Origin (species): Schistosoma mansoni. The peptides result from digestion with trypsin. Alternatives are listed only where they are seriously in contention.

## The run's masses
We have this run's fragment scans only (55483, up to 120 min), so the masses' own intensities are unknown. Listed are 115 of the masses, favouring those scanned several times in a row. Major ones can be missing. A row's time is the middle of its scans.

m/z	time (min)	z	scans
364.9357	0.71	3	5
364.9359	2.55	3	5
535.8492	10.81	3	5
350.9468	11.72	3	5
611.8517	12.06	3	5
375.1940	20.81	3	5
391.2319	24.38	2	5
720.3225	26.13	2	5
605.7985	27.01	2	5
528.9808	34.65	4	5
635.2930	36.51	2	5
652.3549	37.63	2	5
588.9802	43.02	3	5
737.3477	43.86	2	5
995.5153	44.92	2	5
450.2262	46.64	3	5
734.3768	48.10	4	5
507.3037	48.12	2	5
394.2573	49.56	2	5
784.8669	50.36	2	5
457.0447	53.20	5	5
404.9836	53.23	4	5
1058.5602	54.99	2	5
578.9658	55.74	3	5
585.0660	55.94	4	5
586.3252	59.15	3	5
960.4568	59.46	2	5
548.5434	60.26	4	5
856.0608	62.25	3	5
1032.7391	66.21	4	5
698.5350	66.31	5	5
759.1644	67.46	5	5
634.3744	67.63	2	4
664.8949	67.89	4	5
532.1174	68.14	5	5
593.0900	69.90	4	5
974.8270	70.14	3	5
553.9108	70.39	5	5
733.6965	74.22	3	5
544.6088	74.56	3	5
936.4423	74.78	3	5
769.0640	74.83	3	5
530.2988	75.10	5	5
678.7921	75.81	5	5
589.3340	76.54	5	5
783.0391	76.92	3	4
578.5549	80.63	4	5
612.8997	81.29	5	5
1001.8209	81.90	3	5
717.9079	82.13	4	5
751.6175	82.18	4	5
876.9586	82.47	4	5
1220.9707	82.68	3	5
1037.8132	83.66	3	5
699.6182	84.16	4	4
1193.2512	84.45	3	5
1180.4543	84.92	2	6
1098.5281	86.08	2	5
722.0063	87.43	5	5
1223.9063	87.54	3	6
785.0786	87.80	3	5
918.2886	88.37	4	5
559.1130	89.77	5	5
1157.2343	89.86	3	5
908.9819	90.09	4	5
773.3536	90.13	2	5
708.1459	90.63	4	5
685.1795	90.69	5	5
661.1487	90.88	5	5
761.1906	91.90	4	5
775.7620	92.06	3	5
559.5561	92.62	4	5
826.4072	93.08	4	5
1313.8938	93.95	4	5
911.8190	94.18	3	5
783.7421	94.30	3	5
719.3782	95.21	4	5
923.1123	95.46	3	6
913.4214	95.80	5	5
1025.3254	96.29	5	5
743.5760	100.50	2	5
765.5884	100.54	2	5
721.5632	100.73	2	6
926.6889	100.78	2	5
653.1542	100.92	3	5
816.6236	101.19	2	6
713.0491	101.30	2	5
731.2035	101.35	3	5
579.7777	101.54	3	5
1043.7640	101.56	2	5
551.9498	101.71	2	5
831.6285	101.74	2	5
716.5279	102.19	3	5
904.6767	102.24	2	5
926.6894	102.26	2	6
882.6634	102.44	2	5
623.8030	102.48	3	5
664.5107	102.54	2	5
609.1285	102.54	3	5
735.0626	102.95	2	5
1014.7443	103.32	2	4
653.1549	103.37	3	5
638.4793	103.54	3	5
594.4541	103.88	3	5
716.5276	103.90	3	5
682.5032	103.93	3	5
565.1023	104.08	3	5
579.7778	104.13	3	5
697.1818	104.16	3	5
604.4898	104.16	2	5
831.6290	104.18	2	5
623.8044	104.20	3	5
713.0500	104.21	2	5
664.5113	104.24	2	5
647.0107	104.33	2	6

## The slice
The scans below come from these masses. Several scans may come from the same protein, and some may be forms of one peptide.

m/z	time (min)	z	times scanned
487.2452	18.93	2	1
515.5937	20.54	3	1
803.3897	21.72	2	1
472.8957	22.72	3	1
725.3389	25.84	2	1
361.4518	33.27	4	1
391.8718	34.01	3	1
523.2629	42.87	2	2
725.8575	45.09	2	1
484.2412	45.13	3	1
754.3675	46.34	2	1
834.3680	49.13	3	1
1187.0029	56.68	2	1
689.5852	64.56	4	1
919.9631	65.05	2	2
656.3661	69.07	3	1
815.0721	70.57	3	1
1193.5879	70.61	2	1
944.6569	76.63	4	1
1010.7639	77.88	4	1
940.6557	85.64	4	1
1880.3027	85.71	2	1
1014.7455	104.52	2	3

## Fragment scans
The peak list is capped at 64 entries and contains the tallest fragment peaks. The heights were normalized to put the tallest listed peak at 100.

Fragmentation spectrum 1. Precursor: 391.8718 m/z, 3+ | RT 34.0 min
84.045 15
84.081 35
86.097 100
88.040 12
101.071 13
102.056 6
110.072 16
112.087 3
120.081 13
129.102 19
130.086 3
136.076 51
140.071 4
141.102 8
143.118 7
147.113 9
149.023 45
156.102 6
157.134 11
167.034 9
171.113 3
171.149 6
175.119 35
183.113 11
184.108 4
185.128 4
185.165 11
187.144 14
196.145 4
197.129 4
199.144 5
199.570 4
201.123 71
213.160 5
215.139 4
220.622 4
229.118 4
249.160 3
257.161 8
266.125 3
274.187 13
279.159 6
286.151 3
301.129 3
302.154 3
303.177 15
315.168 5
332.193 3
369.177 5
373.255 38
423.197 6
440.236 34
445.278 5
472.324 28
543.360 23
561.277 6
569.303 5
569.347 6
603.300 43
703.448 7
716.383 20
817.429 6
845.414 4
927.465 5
Top candidate: DLQTLYHQR (0.99)
Protein: Asparagine--tRNA ligase, cytoplasmic (G4LWW1)
What each peak is: 84.045 imm. Q-17, 86.097 imm. L/I, 88.040 a1, 101.071 imm. Q, 110.072 imm. H, 112.087 imm. R-17, 136.076 imm. Y, 175.119 y1, 187.144 int. TL-28, 197.129 int. TL-18, 201.123 a2, 215.139 int. TL, 220.622 y3^2+, 229.118 b2, 266.125 int. HQ, 286.151 y2-17, 301.129 int. YH, 302.154 y4^2+, 303.177 y2, 440.236 y3, 603.300 y4, 716.383 y5, 817.429 y6
Probably mixed in: KKVLYAVVVR, charge 3, m/z 392.26; its peaks: 274.187 y2, 373.255 y3, 472.324 y4, 543.360 y5, 703.448 b6

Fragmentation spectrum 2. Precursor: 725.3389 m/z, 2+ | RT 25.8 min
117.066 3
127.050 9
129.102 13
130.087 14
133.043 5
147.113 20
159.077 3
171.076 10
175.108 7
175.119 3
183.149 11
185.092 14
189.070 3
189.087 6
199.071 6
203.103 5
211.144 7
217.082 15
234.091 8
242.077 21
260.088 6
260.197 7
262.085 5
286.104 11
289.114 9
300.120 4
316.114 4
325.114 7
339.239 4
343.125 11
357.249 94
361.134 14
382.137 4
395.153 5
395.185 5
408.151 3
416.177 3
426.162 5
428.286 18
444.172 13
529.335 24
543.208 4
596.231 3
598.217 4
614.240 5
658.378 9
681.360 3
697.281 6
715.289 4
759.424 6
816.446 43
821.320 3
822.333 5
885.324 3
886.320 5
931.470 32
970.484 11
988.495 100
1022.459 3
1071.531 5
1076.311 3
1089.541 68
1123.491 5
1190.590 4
Top candidate: GSDTTGDGTETAPLK (0.99)
Protein: Asparagine--tRNA ligase, cytoplasmic (G4LWW1)
What each peak is: 117.066 a2, 127.050 b2-18, 129.102 y1-18, 130.087 y1-17, 147.113 y1, 159.077 int. TG, 175.108 int. TT-28, 183.149 int. PL-28, 185.092 int. TT-18, 189.087 int. DT-28, 199.071 int. DT-18, 203.103 int. TT, 211.144 int. PL, 217.082 int. DT, 242.077 b3-18, 260.088 b3, 260.197 y2, 339.239 y3-18, 343.125 b4-18, 357.249 y3, 361.134 b4, 428.286 y4, 444.172 b5-18, 529.335 y5, 658.378 y6, 759.424 y7, 816.446 y8, 931.470 y9, 970.484 y10-18, 988.495 y10, 1071.531 y11-18, 1089.541 y11, 1190.590 y12

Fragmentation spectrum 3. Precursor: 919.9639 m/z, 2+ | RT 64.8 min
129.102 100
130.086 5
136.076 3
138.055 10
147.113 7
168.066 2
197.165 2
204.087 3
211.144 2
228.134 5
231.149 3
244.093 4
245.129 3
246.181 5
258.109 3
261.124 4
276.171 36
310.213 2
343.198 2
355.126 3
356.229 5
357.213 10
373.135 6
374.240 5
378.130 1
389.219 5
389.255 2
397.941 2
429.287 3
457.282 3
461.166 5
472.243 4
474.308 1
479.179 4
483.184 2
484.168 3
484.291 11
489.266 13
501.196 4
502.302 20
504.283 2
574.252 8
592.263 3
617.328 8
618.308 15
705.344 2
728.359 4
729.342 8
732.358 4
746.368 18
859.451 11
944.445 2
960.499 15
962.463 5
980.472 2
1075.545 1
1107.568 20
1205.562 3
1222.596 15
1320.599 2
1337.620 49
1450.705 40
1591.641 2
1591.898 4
Top candidate: (ac)-AFKIDDFTIQEDQVK (0.99)
Protein: 20 kDa calcium-binding protein (SM20, P15845)
What each peak is: 129.102 y1-18, 130.086 y1-17, 147.113 y1, 228.134 int. QV, 244.093 int. DQ, 246.181 y2, 258.109 int. QE, 261.124 b2, 276.171 int. FK, 343.198 int. TIQ, 355.126 int. QED-18, 356.229 y3-18, 357.213 y3-17, 373.135 int. QED, 374.240 y3, 378.130 int. DDF, 389.219 b3, 389.255 int. FKI, 472.243 y4-17, 474.308 a4, 479.179 int. DDFT, 484.291 b4-18, 489.266 y4, 501.196 int. QEDQ, 502.302 b4, 504.283 int. FKID, 617.328 b5, 618.308 y5, 728.359 y6-18, 729.342 y6-17, 732.358 b6, 746.368 y6, 859.451 y7, 960.499 y8, 962.463 b8-18, 980.472 b8, 1075.545 b9-18, 1107.568 y9, 1205.562 y10-17, 1222.596 y10, 1320.599 y11-17, 1337.620 y11, 1450.705 y12

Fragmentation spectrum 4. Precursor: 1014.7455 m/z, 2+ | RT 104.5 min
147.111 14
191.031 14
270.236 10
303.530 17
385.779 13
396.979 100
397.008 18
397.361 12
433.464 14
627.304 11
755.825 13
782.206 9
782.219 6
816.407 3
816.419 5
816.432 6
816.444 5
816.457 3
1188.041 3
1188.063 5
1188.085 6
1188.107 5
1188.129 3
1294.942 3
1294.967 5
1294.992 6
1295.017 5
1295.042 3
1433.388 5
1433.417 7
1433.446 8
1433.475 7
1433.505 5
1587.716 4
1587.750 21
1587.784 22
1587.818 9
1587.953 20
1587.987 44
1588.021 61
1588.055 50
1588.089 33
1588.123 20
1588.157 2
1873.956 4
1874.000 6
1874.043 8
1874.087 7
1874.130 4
Top candidate: unassigned

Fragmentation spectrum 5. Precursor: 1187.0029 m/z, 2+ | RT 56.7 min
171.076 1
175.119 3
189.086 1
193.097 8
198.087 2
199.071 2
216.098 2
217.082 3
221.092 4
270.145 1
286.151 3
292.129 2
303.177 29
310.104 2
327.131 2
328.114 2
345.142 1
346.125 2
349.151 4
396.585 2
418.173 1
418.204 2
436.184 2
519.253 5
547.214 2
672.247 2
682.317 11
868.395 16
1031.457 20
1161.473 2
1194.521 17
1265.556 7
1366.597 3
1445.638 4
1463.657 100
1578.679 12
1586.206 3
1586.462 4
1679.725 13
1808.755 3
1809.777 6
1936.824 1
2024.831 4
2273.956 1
Top candidate: GYQSEETDPTAYYWYTDQR (0.99)
Protein: Asparagine--tRNA ligase, cytoplasmic (G4LWW1)
What each peak is: 175.119 y1, 189.086 int. SE-28, 193.097 a2, 198.087 int. QS-18, 199.071 int. SE-18, 216.098 int. QS, 217.082 int. SE, 221.092 b2, 270.145 int. PTA, 286.151 y2-17, 292.129 int. YQ, 303.177 y2, 327.131 int. YY, 328.114 int. SEE-18, 345.142 int. QSE, 346.125 int. SEE, 349.151 b3, 418.173 b4-18, 418.204 y3, 436.184 b4, 519.253 y4, 547.214 b5-18, 682.317 y5, 868.395 y6, 1031.457 y7, 1161.473 b11-18, 1194.521 y8, 1265.556 y9, 1366.597 y10, 1445.638 y11-18, 1463.657 y11, 1578.679 y12, 1679.725 y13, 2024.831 y16

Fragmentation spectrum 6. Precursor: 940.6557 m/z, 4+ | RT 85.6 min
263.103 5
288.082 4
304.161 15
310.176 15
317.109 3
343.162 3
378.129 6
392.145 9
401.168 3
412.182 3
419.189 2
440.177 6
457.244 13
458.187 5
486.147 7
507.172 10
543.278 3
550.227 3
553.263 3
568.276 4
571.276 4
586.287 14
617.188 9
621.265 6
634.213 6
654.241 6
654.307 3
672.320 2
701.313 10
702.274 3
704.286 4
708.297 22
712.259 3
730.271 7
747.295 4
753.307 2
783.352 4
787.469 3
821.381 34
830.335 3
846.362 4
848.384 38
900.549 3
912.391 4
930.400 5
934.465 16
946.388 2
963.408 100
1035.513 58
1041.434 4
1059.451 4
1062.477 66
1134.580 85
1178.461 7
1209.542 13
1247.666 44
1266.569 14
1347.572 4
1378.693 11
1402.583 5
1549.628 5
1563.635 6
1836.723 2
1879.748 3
Top candidate: GLGDDLTEEEIDDMIRDTDTDGSGFVDFDEFYK (0.99)
Protein: 20 kDa calcium-binding protein (SM20, P15845)
What each peak is: 263.103 int. DF, 288.082 int. GDD, 310.176 y2, 317.109 int. DGSG, 343.162 b4, 378.129 int. DFD, 392.145 int. FDE, 401.168 int. LGDD, 440.177 b5-18, 457.244 y3, 458.187 b5, 507.172 int. DFDE, 543.278 a6, 553.263 b6-18, 568.276 y4-18, 571.276 b6, 586.287 y4, 654.307 b7-18, 672.320 b7, 701.313 y5, 783.352 b8-18, 848.384 y6, 912.391 b9-18, 930.400 b9, 946.388 y7-17, 963.408 y7, 1041.434 b10-18, 1059.451 b10, 1062.477 y8, 1209.542 y9, 1266.569 y10, 1402.583 b13
Probably mixed in: GESDNMIVTILSAMDER, charge 2, m/z 940.94; its peaks: 304.161 y2, 419.189 y3, 550.227 y4, 621.265 y5, 634.213 b6, 708.297 y6, 747.295 b7, 821.381 y7, 846.362 b8, 934.465 y8, 1035.513 y9, 1134.580 y10, 1247.666 y11

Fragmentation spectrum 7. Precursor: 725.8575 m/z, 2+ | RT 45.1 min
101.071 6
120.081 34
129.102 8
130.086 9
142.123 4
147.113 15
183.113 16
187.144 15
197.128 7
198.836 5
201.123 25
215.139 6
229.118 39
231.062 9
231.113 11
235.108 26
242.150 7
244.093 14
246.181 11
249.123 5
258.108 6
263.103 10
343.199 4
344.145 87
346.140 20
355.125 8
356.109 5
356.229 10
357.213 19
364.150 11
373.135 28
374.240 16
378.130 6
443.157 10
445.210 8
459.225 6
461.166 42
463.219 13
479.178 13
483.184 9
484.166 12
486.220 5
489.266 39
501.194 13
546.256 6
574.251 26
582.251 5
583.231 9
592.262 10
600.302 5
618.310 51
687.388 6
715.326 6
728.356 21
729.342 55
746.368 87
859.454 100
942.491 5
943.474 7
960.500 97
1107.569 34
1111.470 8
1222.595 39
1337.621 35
Relative to scan 3, the neutral mass is about 388.21 Da lighter. Shared peaks include that scan's y4, y5, y6, y7, y8, y9, y10 and y11. Moved by the same mass: that scan's b5 to 229.118 (b2 here), b6 to 344.145 (b3 here), b8 to 592.262 (b5 here).
Top candidate: IDDFTIQEDQVK (0.99)
Protein: 20 kDa calcium-binding protein (SM20, P15845)
What each peak is: 101.071 imm. Q, 120.081 imm. F, 129.102 y1-18, 130.086 y1-17, 147.113 y1, 187.144 int. TI-28, 197.128 int. TI-18, 201.123 a2, 215.139 int. TI, 229.118 b2, 231.062 int. DD, 231.113 int. FT-18, 235.108 int. DF-28, 242.150 int. IQ, 244.093 int. DQ, 246.181 y2, 249.123 int. FT, 258.108 int. QE, 263.103 int. DF, 343.199 int. TIQ, 344.145 b3, 346.140 int. DFT-18, 355.125 int. QED-18, 356.229 y3-18, 357.213 y3-17, 364.150 int. DFT, 373.135 int. QED, 374.240 y3, 378.130 int. DDF, 479.178 int. DDFT, 486.220 int. IQED, 489.266 y4, 501.194 int. QEDQ, 574.251 b5-18, 592.262 b5, 600.302 y5-18, 618.310 y5, 728.356 y6-18, 729.342 y6-17, 746.368 y6, 859.454 y7, 942.491 y8-18, 943.474 y8-17, 960.500 y8, 1107.569 y9, 1222.595 y10, 1337.621 y11

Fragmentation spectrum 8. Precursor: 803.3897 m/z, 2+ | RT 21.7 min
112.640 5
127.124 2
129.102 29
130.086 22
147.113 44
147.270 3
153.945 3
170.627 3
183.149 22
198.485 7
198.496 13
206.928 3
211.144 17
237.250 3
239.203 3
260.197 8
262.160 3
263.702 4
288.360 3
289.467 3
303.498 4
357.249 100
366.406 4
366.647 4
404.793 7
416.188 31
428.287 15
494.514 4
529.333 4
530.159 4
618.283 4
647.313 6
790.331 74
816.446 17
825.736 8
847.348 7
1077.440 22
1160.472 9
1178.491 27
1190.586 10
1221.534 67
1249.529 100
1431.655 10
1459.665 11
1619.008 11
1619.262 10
Relative to scan 2, the neutral mass is about 156.10 Da heavier. Shared peaks include that scan's y1, y2, y3, y4, y5, y8 and y12. Moved by the same mass: scan 2's b3 to 416.188 (b4 here).
Top candidate: RGSDTTGDGTETAPLK (0.99)
Protein: Asparagine--tRNA ligase, cytoplasmic (G4LWW1)
What each peak is: 129.102 y1-18, 130.086 y1-17, 147.113 y1, 183.149 int. PL-28, 211.144 int. PL, 260.197 y2, 357.249 y3, 416.188 b4, 428.287 y4, 529.333 y5, 618.283 b6, 790.331 b8, 816.446 y8, 847.348 b9, 1077.440 b11, 1160.472 b12-18, 1178.491 b12, 1190.586 y12, 1221.534 a13, 1249.529 b13, 1431.655 y15-18, 1459.665 b15

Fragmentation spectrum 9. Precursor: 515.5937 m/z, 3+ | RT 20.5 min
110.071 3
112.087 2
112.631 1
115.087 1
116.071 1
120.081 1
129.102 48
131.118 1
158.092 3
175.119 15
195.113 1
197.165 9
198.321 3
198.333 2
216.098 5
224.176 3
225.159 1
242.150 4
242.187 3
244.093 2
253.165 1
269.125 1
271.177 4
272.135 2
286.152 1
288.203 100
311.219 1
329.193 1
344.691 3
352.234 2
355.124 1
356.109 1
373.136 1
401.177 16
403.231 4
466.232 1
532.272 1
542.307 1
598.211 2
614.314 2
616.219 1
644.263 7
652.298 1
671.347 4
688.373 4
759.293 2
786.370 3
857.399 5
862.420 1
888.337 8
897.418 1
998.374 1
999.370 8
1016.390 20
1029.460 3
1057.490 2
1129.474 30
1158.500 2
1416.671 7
Top candidate: KLQEDQDERDLR (0.99)
Protein: 20 kDa calcium-binding protein (SM20, P15845)
What each peak is: 112.087 imm. R-17, 158.092 y1-17, 175.119 y1, 216.098 int. DQ-28, 224.176 b2-18, 225.159 b2-17, 242.150 int. LQ, 242.187 b2, 244.093 int. DQ, 271.177 y2-17, 272.135 int. RD, 286.152 int. ER, 288.203 y2, 344.691 y5^2+, 352.234 b3-18, 355.124 int. QED-18, 373.136 int. QED, 401.177 int. DER, 403.231 y3, 466.232 y7^2+, 542.307 y4-17, 614.314 b5, 652.298 y10^2+, 671.347 y5-17, 688.373 y5, 786.370 y6-17, 857.399 b7, 1029.460 y8-17, 1158.500 y9-17, 1416.671 y11

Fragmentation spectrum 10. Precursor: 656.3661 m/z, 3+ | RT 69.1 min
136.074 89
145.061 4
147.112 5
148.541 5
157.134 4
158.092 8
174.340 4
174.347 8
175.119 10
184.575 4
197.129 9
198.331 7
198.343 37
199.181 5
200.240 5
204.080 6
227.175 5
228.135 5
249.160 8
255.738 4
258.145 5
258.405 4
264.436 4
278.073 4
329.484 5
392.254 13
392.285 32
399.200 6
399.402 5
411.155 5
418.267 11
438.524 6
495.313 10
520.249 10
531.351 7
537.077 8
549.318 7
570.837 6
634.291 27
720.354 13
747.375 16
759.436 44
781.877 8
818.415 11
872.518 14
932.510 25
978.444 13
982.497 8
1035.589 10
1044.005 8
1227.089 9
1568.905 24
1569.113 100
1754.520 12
Top candidate: LKYEDAIVYLNNLGITK (0.90)
Protein: Asparagine--tRNA ligase, cytoplasmic (G4LWW1)
What each peak is: 136.074 imm. Y, 147.112 y1, 399.200 int. NNLG, 418.267 y4, 531.351 y5, 720.354 b6, 759.436 y7, 872.518 y8, 932.510 b8, 1035.589 y9
Probably mixed in: GSC(cam)TISGLIVC(cam)ALNGSSNR, charge 3, m/z 655.99; its peaks: 145.061 b2, 175.119 y1, 520.249 y5, 634.291 y6, 747.375 y7, 818.415 y8, 978.444 y9

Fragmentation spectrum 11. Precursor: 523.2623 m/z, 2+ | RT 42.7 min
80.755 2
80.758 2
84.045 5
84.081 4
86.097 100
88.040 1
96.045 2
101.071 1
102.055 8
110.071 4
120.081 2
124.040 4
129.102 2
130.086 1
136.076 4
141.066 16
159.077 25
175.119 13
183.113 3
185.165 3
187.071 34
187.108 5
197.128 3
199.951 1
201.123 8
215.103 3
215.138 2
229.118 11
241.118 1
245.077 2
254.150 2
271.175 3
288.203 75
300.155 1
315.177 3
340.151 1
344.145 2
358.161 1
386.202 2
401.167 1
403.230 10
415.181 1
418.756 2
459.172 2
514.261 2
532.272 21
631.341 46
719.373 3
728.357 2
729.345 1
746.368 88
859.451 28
Top candidate: GEIDVEDLR (0.99)
Protein: 20 kDa calcium-binding protein (SM20, P15845)
What each peak is: 84.045 imm. E-18, 86.097 imm. L/I, 88.040 imm. D, 102.055 imm. E, 159.077 a2, 175.119 y1, 187.071 b2, 187.108 int. DV-28, 201.123 int. ID-28, 215.103 int. DV, 229.118 int. ID, 245.077 int. ED, 271.175 y2-17, 288.203 y2, 300.155 b3, 340.151 int. EID-18, 344.145 int. DVE, 358.161 int. EID, 386.202 y3-17, 403.230 y3, 415.181 b4, 459.172 int. DVED, 514.261 y4-18, 532.272 y4, 631.341 y5, 728.357 y6-18, 729.345 y6-17, 746.368 y6, 859.451 y7

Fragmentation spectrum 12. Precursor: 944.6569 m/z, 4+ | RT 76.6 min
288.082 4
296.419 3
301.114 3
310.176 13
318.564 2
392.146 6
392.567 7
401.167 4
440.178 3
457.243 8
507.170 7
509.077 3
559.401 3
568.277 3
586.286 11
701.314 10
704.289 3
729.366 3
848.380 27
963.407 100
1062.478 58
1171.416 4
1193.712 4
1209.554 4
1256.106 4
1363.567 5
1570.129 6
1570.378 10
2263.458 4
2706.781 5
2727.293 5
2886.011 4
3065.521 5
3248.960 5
Against scan 6, the neutral mass is about 16.00 Da heavier. Shared peaks include scan 6's y2, y3, y4, y5, y6, y7, y8 and y9.
Top candidate: GLGDDLTEEEIDDM(ox)IRDTDTDGSGFVDFDEFYK (0.90)
Protein: 20 kDa calcium-binding protein (SM20, P15845)
What each peak is: 288.082 int. GDD, 310.176 y2, 392.146 int. FDE, 401.167 int. LGDD, 440.178 b5-18, 457.243 y3, 507.170 int. DFDE, 568.277 y4-18, 586.286 y4, 701.314 y5, 848.380 y6, 963.407 y7, 1062.478 y8, 1209.554 y9

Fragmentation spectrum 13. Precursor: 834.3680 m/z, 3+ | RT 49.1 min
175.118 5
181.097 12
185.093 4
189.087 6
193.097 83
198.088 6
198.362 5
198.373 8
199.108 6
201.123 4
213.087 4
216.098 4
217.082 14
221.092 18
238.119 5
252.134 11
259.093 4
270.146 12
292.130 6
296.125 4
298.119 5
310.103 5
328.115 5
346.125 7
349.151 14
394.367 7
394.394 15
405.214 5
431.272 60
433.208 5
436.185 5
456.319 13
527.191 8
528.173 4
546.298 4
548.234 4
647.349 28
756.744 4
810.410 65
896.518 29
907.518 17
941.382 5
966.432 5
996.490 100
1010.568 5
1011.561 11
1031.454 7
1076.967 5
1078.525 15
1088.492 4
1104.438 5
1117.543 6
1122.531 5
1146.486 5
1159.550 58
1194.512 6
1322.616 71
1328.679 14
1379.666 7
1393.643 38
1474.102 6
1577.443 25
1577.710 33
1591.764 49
Relative to scan 5, the neutral mass is about 128.09 Da heavier. Shared peaks include scan 5's b2, b3 and b4. Moved by the same mass: that scan's y2 to 431.272 (y3 here), y3 to 546.298 (y4 here), y4 to 647.349 (y5 here), y5 to 810.410 (y6 here), y6 to 996.490 (y7 here).
Top candidate: GYQSEETDPTAYYWYTDQRK (0.99)
Protein: Asparagine--tRNA ligase, cytoplasmic (G4LWW1)
What each peak is: 181.097 int. PT-18, 185.093 int. DP-28, 189.087 int. SE-28, 193.097 a2, 198.088 int. QS-18, 199.108 int. PT, 213.087 int. DP, 216.098 int. QS, 217.082 int. SE, 221.092 b2, 252.134 int. PTA-18, 259.093 int. EE, 270.146 int. PTA, 292.130 int. YQ, 328.115 int. SEE-18, 346.125 int. SEE, 349.151 b3, 431.272 y3, 433.208 int. PTAY, 436.185 b4, 546.298 y4, 647.349 y5, 810.410 y6, 996.490 y7, 1076.967 y17^2+, 1159.550 y8, 1322.616 y9, 1393.643 y10, 1591.764 y12

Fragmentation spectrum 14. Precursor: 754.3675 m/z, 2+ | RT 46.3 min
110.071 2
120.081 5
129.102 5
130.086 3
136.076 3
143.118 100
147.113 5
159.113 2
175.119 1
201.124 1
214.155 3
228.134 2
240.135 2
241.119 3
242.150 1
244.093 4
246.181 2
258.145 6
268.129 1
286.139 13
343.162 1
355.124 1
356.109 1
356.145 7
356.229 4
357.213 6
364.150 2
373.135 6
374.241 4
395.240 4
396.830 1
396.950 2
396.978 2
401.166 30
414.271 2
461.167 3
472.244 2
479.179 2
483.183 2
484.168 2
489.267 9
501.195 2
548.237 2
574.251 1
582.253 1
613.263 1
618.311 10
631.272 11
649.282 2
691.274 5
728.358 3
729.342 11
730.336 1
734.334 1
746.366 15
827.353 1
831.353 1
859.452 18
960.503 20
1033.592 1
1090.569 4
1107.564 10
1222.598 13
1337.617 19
Compared with scan 7, the neutral mass is about 57.02 Da heavier. Recurring here: that scan's y4, y5, y6, y7, y8, y9, y10 and y11. Shifted by that mass: that scan's b2 to 286.139, b3 to 401.166, b5 to 649.282.
Top candidate: (cam)-IDDFTIQEDQVK (0.80)
Protein: 20 kDa calcium-binding protein (SM20, P15845), if the peptide is right
What each peak is: 120.081 imm. F, 129.102 y1-18, 130.086 y1-17, 143.118 a1, 147.113 y1, 214.155 int. IQ-28, 228.134 int. QV, 242.150 int. IQ, 244.093 int. DQ, 246.181 y2, 258.145 a2, 268.129 b2-18, 286.139 b2, 343.162 int. DQV, 355.124 int. QED-18, 356.229 y3-18, 357.213 y3-17, 364.150 int. DFT, 373.135 int. QED, 374.241 y3, 401.166 b3, 472.244 y4-17, 479.179 int. DDFT, 489.267 y4, 501.195 int. QEDQ, 548.237 b4, 618.311 y5, 631.272 b5-18, 649.282 b5, 728.358 y6-18, 729.342 y6-17, 746.366 y6, 859.452 y7, 960.503 y8, 1107.564 y9, 1222.598 y10, 1337.617 y11

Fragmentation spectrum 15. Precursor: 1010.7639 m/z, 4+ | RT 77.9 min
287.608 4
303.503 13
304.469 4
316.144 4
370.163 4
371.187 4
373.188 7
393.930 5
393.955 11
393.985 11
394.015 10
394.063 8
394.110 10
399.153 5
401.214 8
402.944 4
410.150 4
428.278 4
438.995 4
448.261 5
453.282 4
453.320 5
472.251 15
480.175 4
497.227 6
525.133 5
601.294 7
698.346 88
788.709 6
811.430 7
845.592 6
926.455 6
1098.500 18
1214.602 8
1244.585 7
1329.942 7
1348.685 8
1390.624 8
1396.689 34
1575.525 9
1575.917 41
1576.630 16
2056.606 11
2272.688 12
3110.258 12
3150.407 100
Top candidate: LKYEDAIVYLNNLGITKEDLTPFQYGDDIPEAPER (0.60)
Protein: Asparagine--tRNA ligase, cytoplasmic (G4LWW1), if the peptide is right
What each peak is: 373.188 int. PFQ, 401.214 y3, 472.251 y4, 601.294 y5, 698.346 y6, 811.430 y7, 926.455 y8, 1098.500 y10

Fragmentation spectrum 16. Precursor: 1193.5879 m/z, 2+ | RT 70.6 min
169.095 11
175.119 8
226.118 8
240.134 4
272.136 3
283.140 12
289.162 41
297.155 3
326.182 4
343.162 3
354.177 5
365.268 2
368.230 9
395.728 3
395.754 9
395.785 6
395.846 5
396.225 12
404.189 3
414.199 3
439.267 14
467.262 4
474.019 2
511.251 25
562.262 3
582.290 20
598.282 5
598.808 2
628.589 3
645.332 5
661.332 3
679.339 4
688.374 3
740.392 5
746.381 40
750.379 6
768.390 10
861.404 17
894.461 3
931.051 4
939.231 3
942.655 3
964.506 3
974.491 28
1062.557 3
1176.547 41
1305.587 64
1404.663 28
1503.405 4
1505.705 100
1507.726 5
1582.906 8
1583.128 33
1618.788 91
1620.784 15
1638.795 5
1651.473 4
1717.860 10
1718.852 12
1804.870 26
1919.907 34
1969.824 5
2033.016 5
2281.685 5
Top candidate: APAGGIDSVLTVESDIDTQLDNR (0.99)
Protein: Asparagine--tRNA ligase, cytoplasmic (G4LWW1)
What each peak is: 169.095 b2, 175.119 y1, 226.118 int. PAG, 240.134 b3, 272.136 y2-17, 283.140 int. PAGG, 289.162 y2, 297.155 b4, 326.182 a5, 343.162 int. LDN, 354.177 b5, 396.225 int. PAGGI, 404.189 y3, 439.267 a6, 467.262 b6, 511.251 int. PAGGID, 582.290 b7, 645.332 y5, 740.392 a9, 746.381 y6, 750.379 b9-18, 768.390 b9, 861.404 y7, 964.506 b11-18, 974.491 y8, 1176.547 y10, 1305.587 y11, 1404.663 y12, 1505.705 y13, 1618.788 y14, 1717.860 y15, 1718.852 y15 isotope, 1804.870 y16, 1919.907 y17, 2033.016 y18

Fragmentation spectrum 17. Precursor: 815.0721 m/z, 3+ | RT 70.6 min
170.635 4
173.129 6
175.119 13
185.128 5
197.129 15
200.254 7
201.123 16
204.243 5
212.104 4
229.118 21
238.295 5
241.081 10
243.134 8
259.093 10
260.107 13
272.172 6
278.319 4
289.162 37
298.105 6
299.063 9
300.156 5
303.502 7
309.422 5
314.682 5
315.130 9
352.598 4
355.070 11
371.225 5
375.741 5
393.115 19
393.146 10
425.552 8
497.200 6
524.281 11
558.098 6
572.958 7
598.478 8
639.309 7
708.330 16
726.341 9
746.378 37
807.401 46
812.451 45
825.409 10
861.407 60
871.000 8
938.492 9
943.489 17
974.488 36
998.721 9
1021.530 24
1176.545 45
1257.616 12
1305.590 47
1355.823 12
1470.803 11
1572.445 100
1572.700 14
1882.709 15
Top candidate: (cam)-APAGGIDSVLTVESDIDTQLDNR (0.40)
Protein: Asparagine--tRNA ligase, cytoplasmic (G4LWW1), if the peptide is right
What each peak is: 173.129 int. TV-28, 175.119 y1, 201.123 int. TV, 229.118 int. ID, 289.162 y2, 524.281 b6, 639.309 b7, 708.330 b8-18, 726.341 b8, 746.378 y6, 807.401 b9-18, 825.409 b9, 861.407 y7, 938.492 b10, 974.488 y8, 1021.530 b11-18, 1176.545 y10, 1305.590 y11

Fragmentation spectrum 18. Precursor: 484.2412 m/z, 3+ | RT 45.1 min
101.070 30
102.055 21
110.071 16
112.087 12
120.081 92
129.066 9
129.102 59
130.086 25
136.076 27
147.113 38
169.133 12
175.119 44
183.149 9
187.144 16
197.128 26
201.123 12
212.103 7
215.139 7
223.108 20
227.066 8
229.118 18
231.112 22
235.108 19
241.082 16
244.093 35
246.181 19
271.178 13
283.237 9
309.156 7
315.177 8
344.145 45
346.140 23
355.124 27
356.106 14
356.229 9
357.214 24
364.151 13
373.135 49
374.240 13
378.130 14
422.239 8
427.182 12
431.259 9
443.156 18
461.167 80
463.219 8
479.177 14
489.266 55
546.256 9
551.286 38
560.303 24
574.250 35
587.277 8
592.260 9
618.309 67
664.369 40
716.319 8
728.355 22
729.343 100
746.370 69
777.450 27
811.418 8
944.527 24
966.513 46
The same neutral mass as scan 7, at another charge and at about the same time. Shared peaks include scan 7's b3, b5, y1, y2, y3, y4, y5 and y6.
Top candidate: IDDFTIQEDQVK (0.99)
Protein: 20 kDa calcium-binding protein (SM20, P15845)
What each peak is: 101.070 imm. Q, 102.055 imm. E, 120.081 imm. F, 129.102 y1-18, 130.086 y1-17, 147.113 y1, 201.123 a2, 229.118 b2, 246.181 y2, 344.145 b3, 346.140 int. DFT-18, 355.124 int. QED-18, 356.229 y3-18, 357.214 y3-17, 364.151 int. DFT, 373.135 int. QED, 374.240 y3, 378.130 int. DDF, 479.177 int. DDFT, 489.266 y4, 574.250 b5-18, 592.260 b5, 618.309 y5, 728.355 y6-18, 729.343 y6-17, 746.370 y6

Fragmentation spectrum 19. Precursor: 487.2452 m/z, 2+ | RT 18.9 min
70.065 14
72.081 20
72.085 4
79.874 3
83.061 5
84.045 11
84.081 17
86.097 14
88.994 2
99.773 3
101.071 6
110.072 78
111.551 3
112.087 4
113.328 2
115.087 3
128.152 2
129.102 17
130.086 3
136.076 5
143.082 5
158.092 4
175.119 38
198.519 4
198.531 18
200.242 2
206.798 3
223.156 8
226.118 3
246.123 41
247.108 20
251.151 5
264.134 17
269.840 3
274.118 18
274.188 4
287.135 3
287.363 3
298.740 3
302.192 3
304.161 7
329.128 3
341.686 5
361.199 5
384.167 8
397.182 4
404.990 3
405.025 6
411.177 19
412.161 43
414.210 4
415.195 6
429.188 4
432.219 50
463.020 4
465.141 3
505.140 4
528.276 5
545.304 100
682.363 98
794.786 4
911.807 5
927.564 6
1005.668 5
Top candidate: QYHIQER (0.99)
Protein: Asparagine--tRNA ligase, cytoplasmic (G4LWW1)
What each peak is: 84.045 imm. E-18, 86.097 imm. L/I, 101.071 a1, 110.072 imm. H, 112.087 imm. R-17, 136.076 imm. Y, 158.092 y1-17, 175.119 y1, 223.156 int. HI-28, 251.151 int. HI, 264.134 a2, 274.118 b2-18, 287.135 y2-17, 304.161 y2, 341.686 y5^2+, 411.177 b3-18, 412.161 b3-17, 414.210 y3-18, 415.195 y3-17, 429.188 b3, 432.219 y3, 528.276 y4-17, 545.304 y4, 682.363 y5

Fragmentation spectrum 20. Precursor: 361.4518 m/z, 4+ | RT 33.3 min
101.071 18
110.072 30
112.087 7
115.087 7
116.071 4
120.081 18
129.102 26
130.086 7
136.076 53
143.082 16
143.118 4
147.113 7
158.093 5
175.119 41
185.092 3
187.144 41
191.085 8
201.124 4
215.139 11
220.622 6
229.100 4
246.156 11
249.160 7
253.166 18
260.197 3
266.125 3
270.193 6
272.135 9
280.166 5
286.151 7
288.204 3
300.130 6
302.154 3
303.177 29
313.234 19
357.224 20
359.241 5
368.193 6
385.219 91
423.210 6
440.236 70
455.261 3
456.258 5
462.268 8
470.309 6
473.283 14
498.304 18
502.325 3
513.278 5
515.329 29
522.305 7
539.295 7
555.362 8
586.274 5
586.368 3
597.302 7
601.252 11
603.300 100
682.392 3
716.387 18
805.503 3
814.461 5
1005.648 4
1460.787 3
Against scan 1, this peptide measures about 269.18 Da heavier. Shared peaks include scan 1's y1, y2, y3, y3^2+, y4, y4^2+ and y5. Moved by the same mass: that scan's b2 to 498.304 (b4 here).
Top candidate: IRDLQTLYHQR (0.99)
Protein: Asparagine--tRNA ligase, cytoplasmic (G4LWW1)
What each peak is: 101.071 imm. Q, 110.072 imm. H, 112.087 imm. R-17, 136.076 imm. Y, 158.093 y1-17, 175.119 y1, 187.144 int. TL-28, 215.139 int. TL, 220.622 y3^2+, 253.166 b2-17, 266.125 int. HQ, 270.193 b2, 272.135 int. RD, 286.151 y2-17, 302.154 y4^2+, 303.177 y2, 357.224 a3, 368.193 b3-17, 385.219 b3, 423.210 y3-17, 440.236 y3, 470.309 a4, 498.304 b4, 513.278 int. RDLQ, 586.274 y4-17, 603.300 y4, 716.387 y5

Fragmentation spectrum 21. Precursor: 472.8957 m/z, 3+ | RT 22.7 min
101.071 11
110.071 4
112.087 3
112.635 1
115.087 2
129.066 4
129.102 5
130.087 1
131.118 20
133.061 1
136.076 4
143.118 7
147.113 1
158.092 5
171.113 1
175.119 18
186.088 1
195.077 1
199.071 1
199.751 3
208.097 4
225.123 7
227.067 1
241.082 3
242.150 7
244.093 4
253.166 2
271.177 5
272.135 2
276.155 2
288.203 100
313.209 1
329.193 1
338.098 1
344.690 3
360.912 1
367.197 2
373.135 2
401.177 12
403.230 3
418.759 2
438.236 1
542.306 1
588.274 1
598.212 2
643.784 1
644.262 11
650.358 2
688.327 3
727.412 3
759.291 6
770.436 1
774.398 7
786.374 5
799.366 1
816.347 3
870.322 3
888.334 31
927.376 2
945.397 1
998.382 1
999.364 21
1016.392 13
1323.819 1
Relative to scan 9, this peptide measures about 128.09 Da lighter. Shared peaks include scan 9's y1, y2, y3 and y5^2+.
Top candidate: LQEDQDERDLR (0.99)
Protein: 20 kDa calcium-binding protein (SM20, P15845)
What each peak is: 101.071 imm. Q, 112.087 imm. R-17, 158.092 y1-17, 175.119 y1, 225.123 b2-17, 242.150 b2, 244.093 int. DQ, 271.177 y2-17, 272.135 int. RD, 288.203 y2, 344.690 y5^2+, 373.135 int. QED, 401.177 int. DER, 403.230 y3, 542.306 y4-17, 588.274 y9^2+, 643.784 y10-17^2+, 786.374 y6-17

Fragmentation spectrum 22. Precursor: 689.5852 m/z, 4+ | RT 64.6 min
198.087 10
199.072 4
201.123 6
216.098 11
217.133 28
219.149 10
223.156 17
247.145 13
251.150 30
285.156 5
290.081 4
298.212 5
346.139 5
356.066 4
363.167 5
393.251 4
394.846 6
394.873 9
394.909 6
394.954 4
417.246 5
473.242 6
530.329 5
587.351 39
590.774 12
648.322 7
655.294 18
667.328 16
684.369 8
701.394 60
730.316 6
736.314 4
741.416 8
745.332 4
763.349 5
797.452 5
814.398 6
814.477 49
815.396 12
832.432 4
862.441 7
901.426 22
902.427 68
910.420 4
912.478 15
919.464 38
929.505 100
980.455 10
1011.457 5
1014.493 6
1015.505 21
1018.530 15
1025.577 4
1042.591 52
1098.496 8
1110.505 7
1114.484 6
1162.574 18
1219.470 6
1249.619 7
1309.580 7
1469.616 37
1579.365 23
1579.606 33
Top candidate: HLSEYNHVEAEC(cam)PFIDLNGLLER (0.99)
Protein: Asparagine--tRNA ligase, cytoplasmic (G4LWW1)
What each peak is: 201.123 int. LS, 223.156 a2, 251.150 b2, 285.156 int. LNG, 290.081 int. EC(cam), 417.246 y3, 473.242 int. PFID, 530.329 y4, 587.351 y5, 590.774 b10^2+, 655.294 b11^2+, 684.369 y6-17, 701.394 y6, 797.452 y7-17, 814.477 y7, 815.396 y14-17^2+, 912.478 y8-17, 929.505 y8, 980.455 b8, 1042.591 y9, 1309.580 b11, 1469.616 b12

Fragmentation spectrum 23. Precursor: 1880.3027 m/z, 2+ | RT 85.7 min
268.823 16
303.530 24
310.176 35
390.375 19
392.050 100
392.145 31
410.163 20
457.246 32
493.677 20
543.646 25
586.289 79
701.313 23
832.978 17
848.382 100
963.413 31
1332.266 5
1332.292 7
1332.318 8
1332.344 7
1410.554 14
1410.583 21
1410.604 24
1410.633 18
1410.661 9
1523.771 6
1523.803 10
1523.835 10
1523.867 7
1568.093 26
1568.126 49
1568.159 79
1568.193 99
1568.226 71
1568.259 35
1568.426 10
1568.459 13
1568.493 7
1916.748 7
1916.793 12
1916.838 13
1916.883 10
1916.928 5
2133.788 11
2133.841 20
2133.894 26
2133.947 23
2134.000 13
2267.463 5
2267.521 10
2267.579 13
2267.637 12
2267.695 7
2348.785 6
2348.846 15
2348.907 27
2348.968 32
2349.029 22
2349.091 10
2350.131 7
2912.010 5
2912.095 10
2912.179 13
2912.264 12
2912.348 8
The same neutral mass as scan 6, in a different charge state and at about the same time. The peaks in common include that scan's y2, y3, y4, y5, y6 and y7.
Top candidate: GLGDDLTEEEIDDMIRDTDTDGSGFVDFDEFYK (0.90)
Protein: 20 kDa calcium-binding protein (SM20, P15845)
What each peak is: 310.176 y2, 392.145 int. FDE, 457.246 y3, 586.289 y4, 701.313 y5, 848.382 y6, 963.413 y7, 1410.633 y12, 2133.894 b19, 2912.264 b27

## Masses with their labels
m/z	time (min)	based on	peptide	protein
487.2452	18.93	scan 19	QYHIQER	Asparagine--tRNA ligase, cytoplasmic (G4LWW1)
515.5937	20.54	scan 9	KLQEDQDERDLR	SM20
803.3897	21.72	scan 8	RGSDTTGDGTETAPLK	Asparagine--tRNA ligase, cytoplasmic (G4LWW1)
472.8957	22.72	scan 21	LQEDQDERDLR	SM20
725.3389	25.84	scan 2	GSDTTGDGTETAPLK	Asparagine--tRNA ligase, cytoplasmic (G4LWW1)
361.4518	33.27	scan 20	IRDLQTLYHQR	Asparagine--tRNA ligase, cytoplasmic (G4LWW1)
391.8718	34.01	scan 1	DLQTLYHQR	Asparagine--tRNA ligase, cytoplasmic (G4LWW1)
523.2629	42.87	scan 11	GEIDVEDLR	SM20
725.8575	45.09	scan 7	IDDFTIQEDQVK	SM20
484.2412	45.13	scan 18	IDDFTIQEDQVK	SM20
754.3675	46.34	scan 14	(cam)-IDDFTIQEDQVK (uncertain)	SM20, if the peptide is right
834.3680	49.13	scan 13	GYQSEETDPTAYYWYTDQRK	Asparagine--tRNA ligase, cytoplasmic (G4LWW1)
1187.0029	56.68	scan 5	GYQSEETDPTAYYWYTDQR	Asparagine--tRNA ligase, cytoplasmic (G4LWW1)
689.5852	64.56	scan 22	HLSEYNHVEAEC(cam)PFIDLNGLLER	Asparagine--tRNA ligase, cytoplasmic (G4LWW1)
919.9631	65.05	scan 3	(ac)-AFKIDDFTIQEDQVK	SM20
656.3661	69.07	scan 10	LKYEDAIVYLNNLGITK	Asparagine--tRNA ligase, cytoplasmic (G4LWW1)
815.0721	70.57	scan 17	(cam)-APAGGIDSVLTVESDIDTQLDNR (only a guess)	Asparagine--tRNA ligase, cytoplasmic (G4LWW1), if the peptide is right
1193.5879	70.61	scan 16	APAGGIDSVLTVESDIDTQLDNR	Asparagine--tRNA ligase, cytoplasmic (G4LWW1)
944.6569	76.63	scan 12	GLGDDLTEEEIDDM(ox)IRDTDTDGSGFVDFDEFYK	SM20
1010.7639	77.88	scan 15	LKYEDAIVYLNNLGITKEDLTPFQYGDDIPEAPER (uncertain)	Asparagine--tRNA ligase, cytoplasmic (G4LWW1), if the peptide is right
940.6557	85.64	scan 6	GLGDDLTEEEIDDMIRDTDTDGSGFVDFDEFYK	SM20
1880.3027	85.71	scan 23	GLGDDLTEEEIDDMIRDTDTDGSGFVDFDEFYK	SM20
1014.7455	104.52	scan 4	unknown	-

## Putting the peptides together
- Scans 1, 2, 5, 8, 10, 13, 16, 19, 20 and 22: 10 peptides of Asparagine--tRNA ligase, cytoplasmic (G4LWW1). These scans cover residues 9-24, 67-73, 113-123, 207-229, 327-349, 386-402 and 483-502 of its 543 residues. Scans 15 and 17 may belong here too.
- Scans 3, 6, 7, 9, 11, 12, 18, 21 and 23: 6 peptides of 20 kDa calcium-binding protein (SM20, P15845). These scans cover residues 2-16, 81-92, 104-112 and 117-149 of its 154 residues. Scan 14 may belong here too.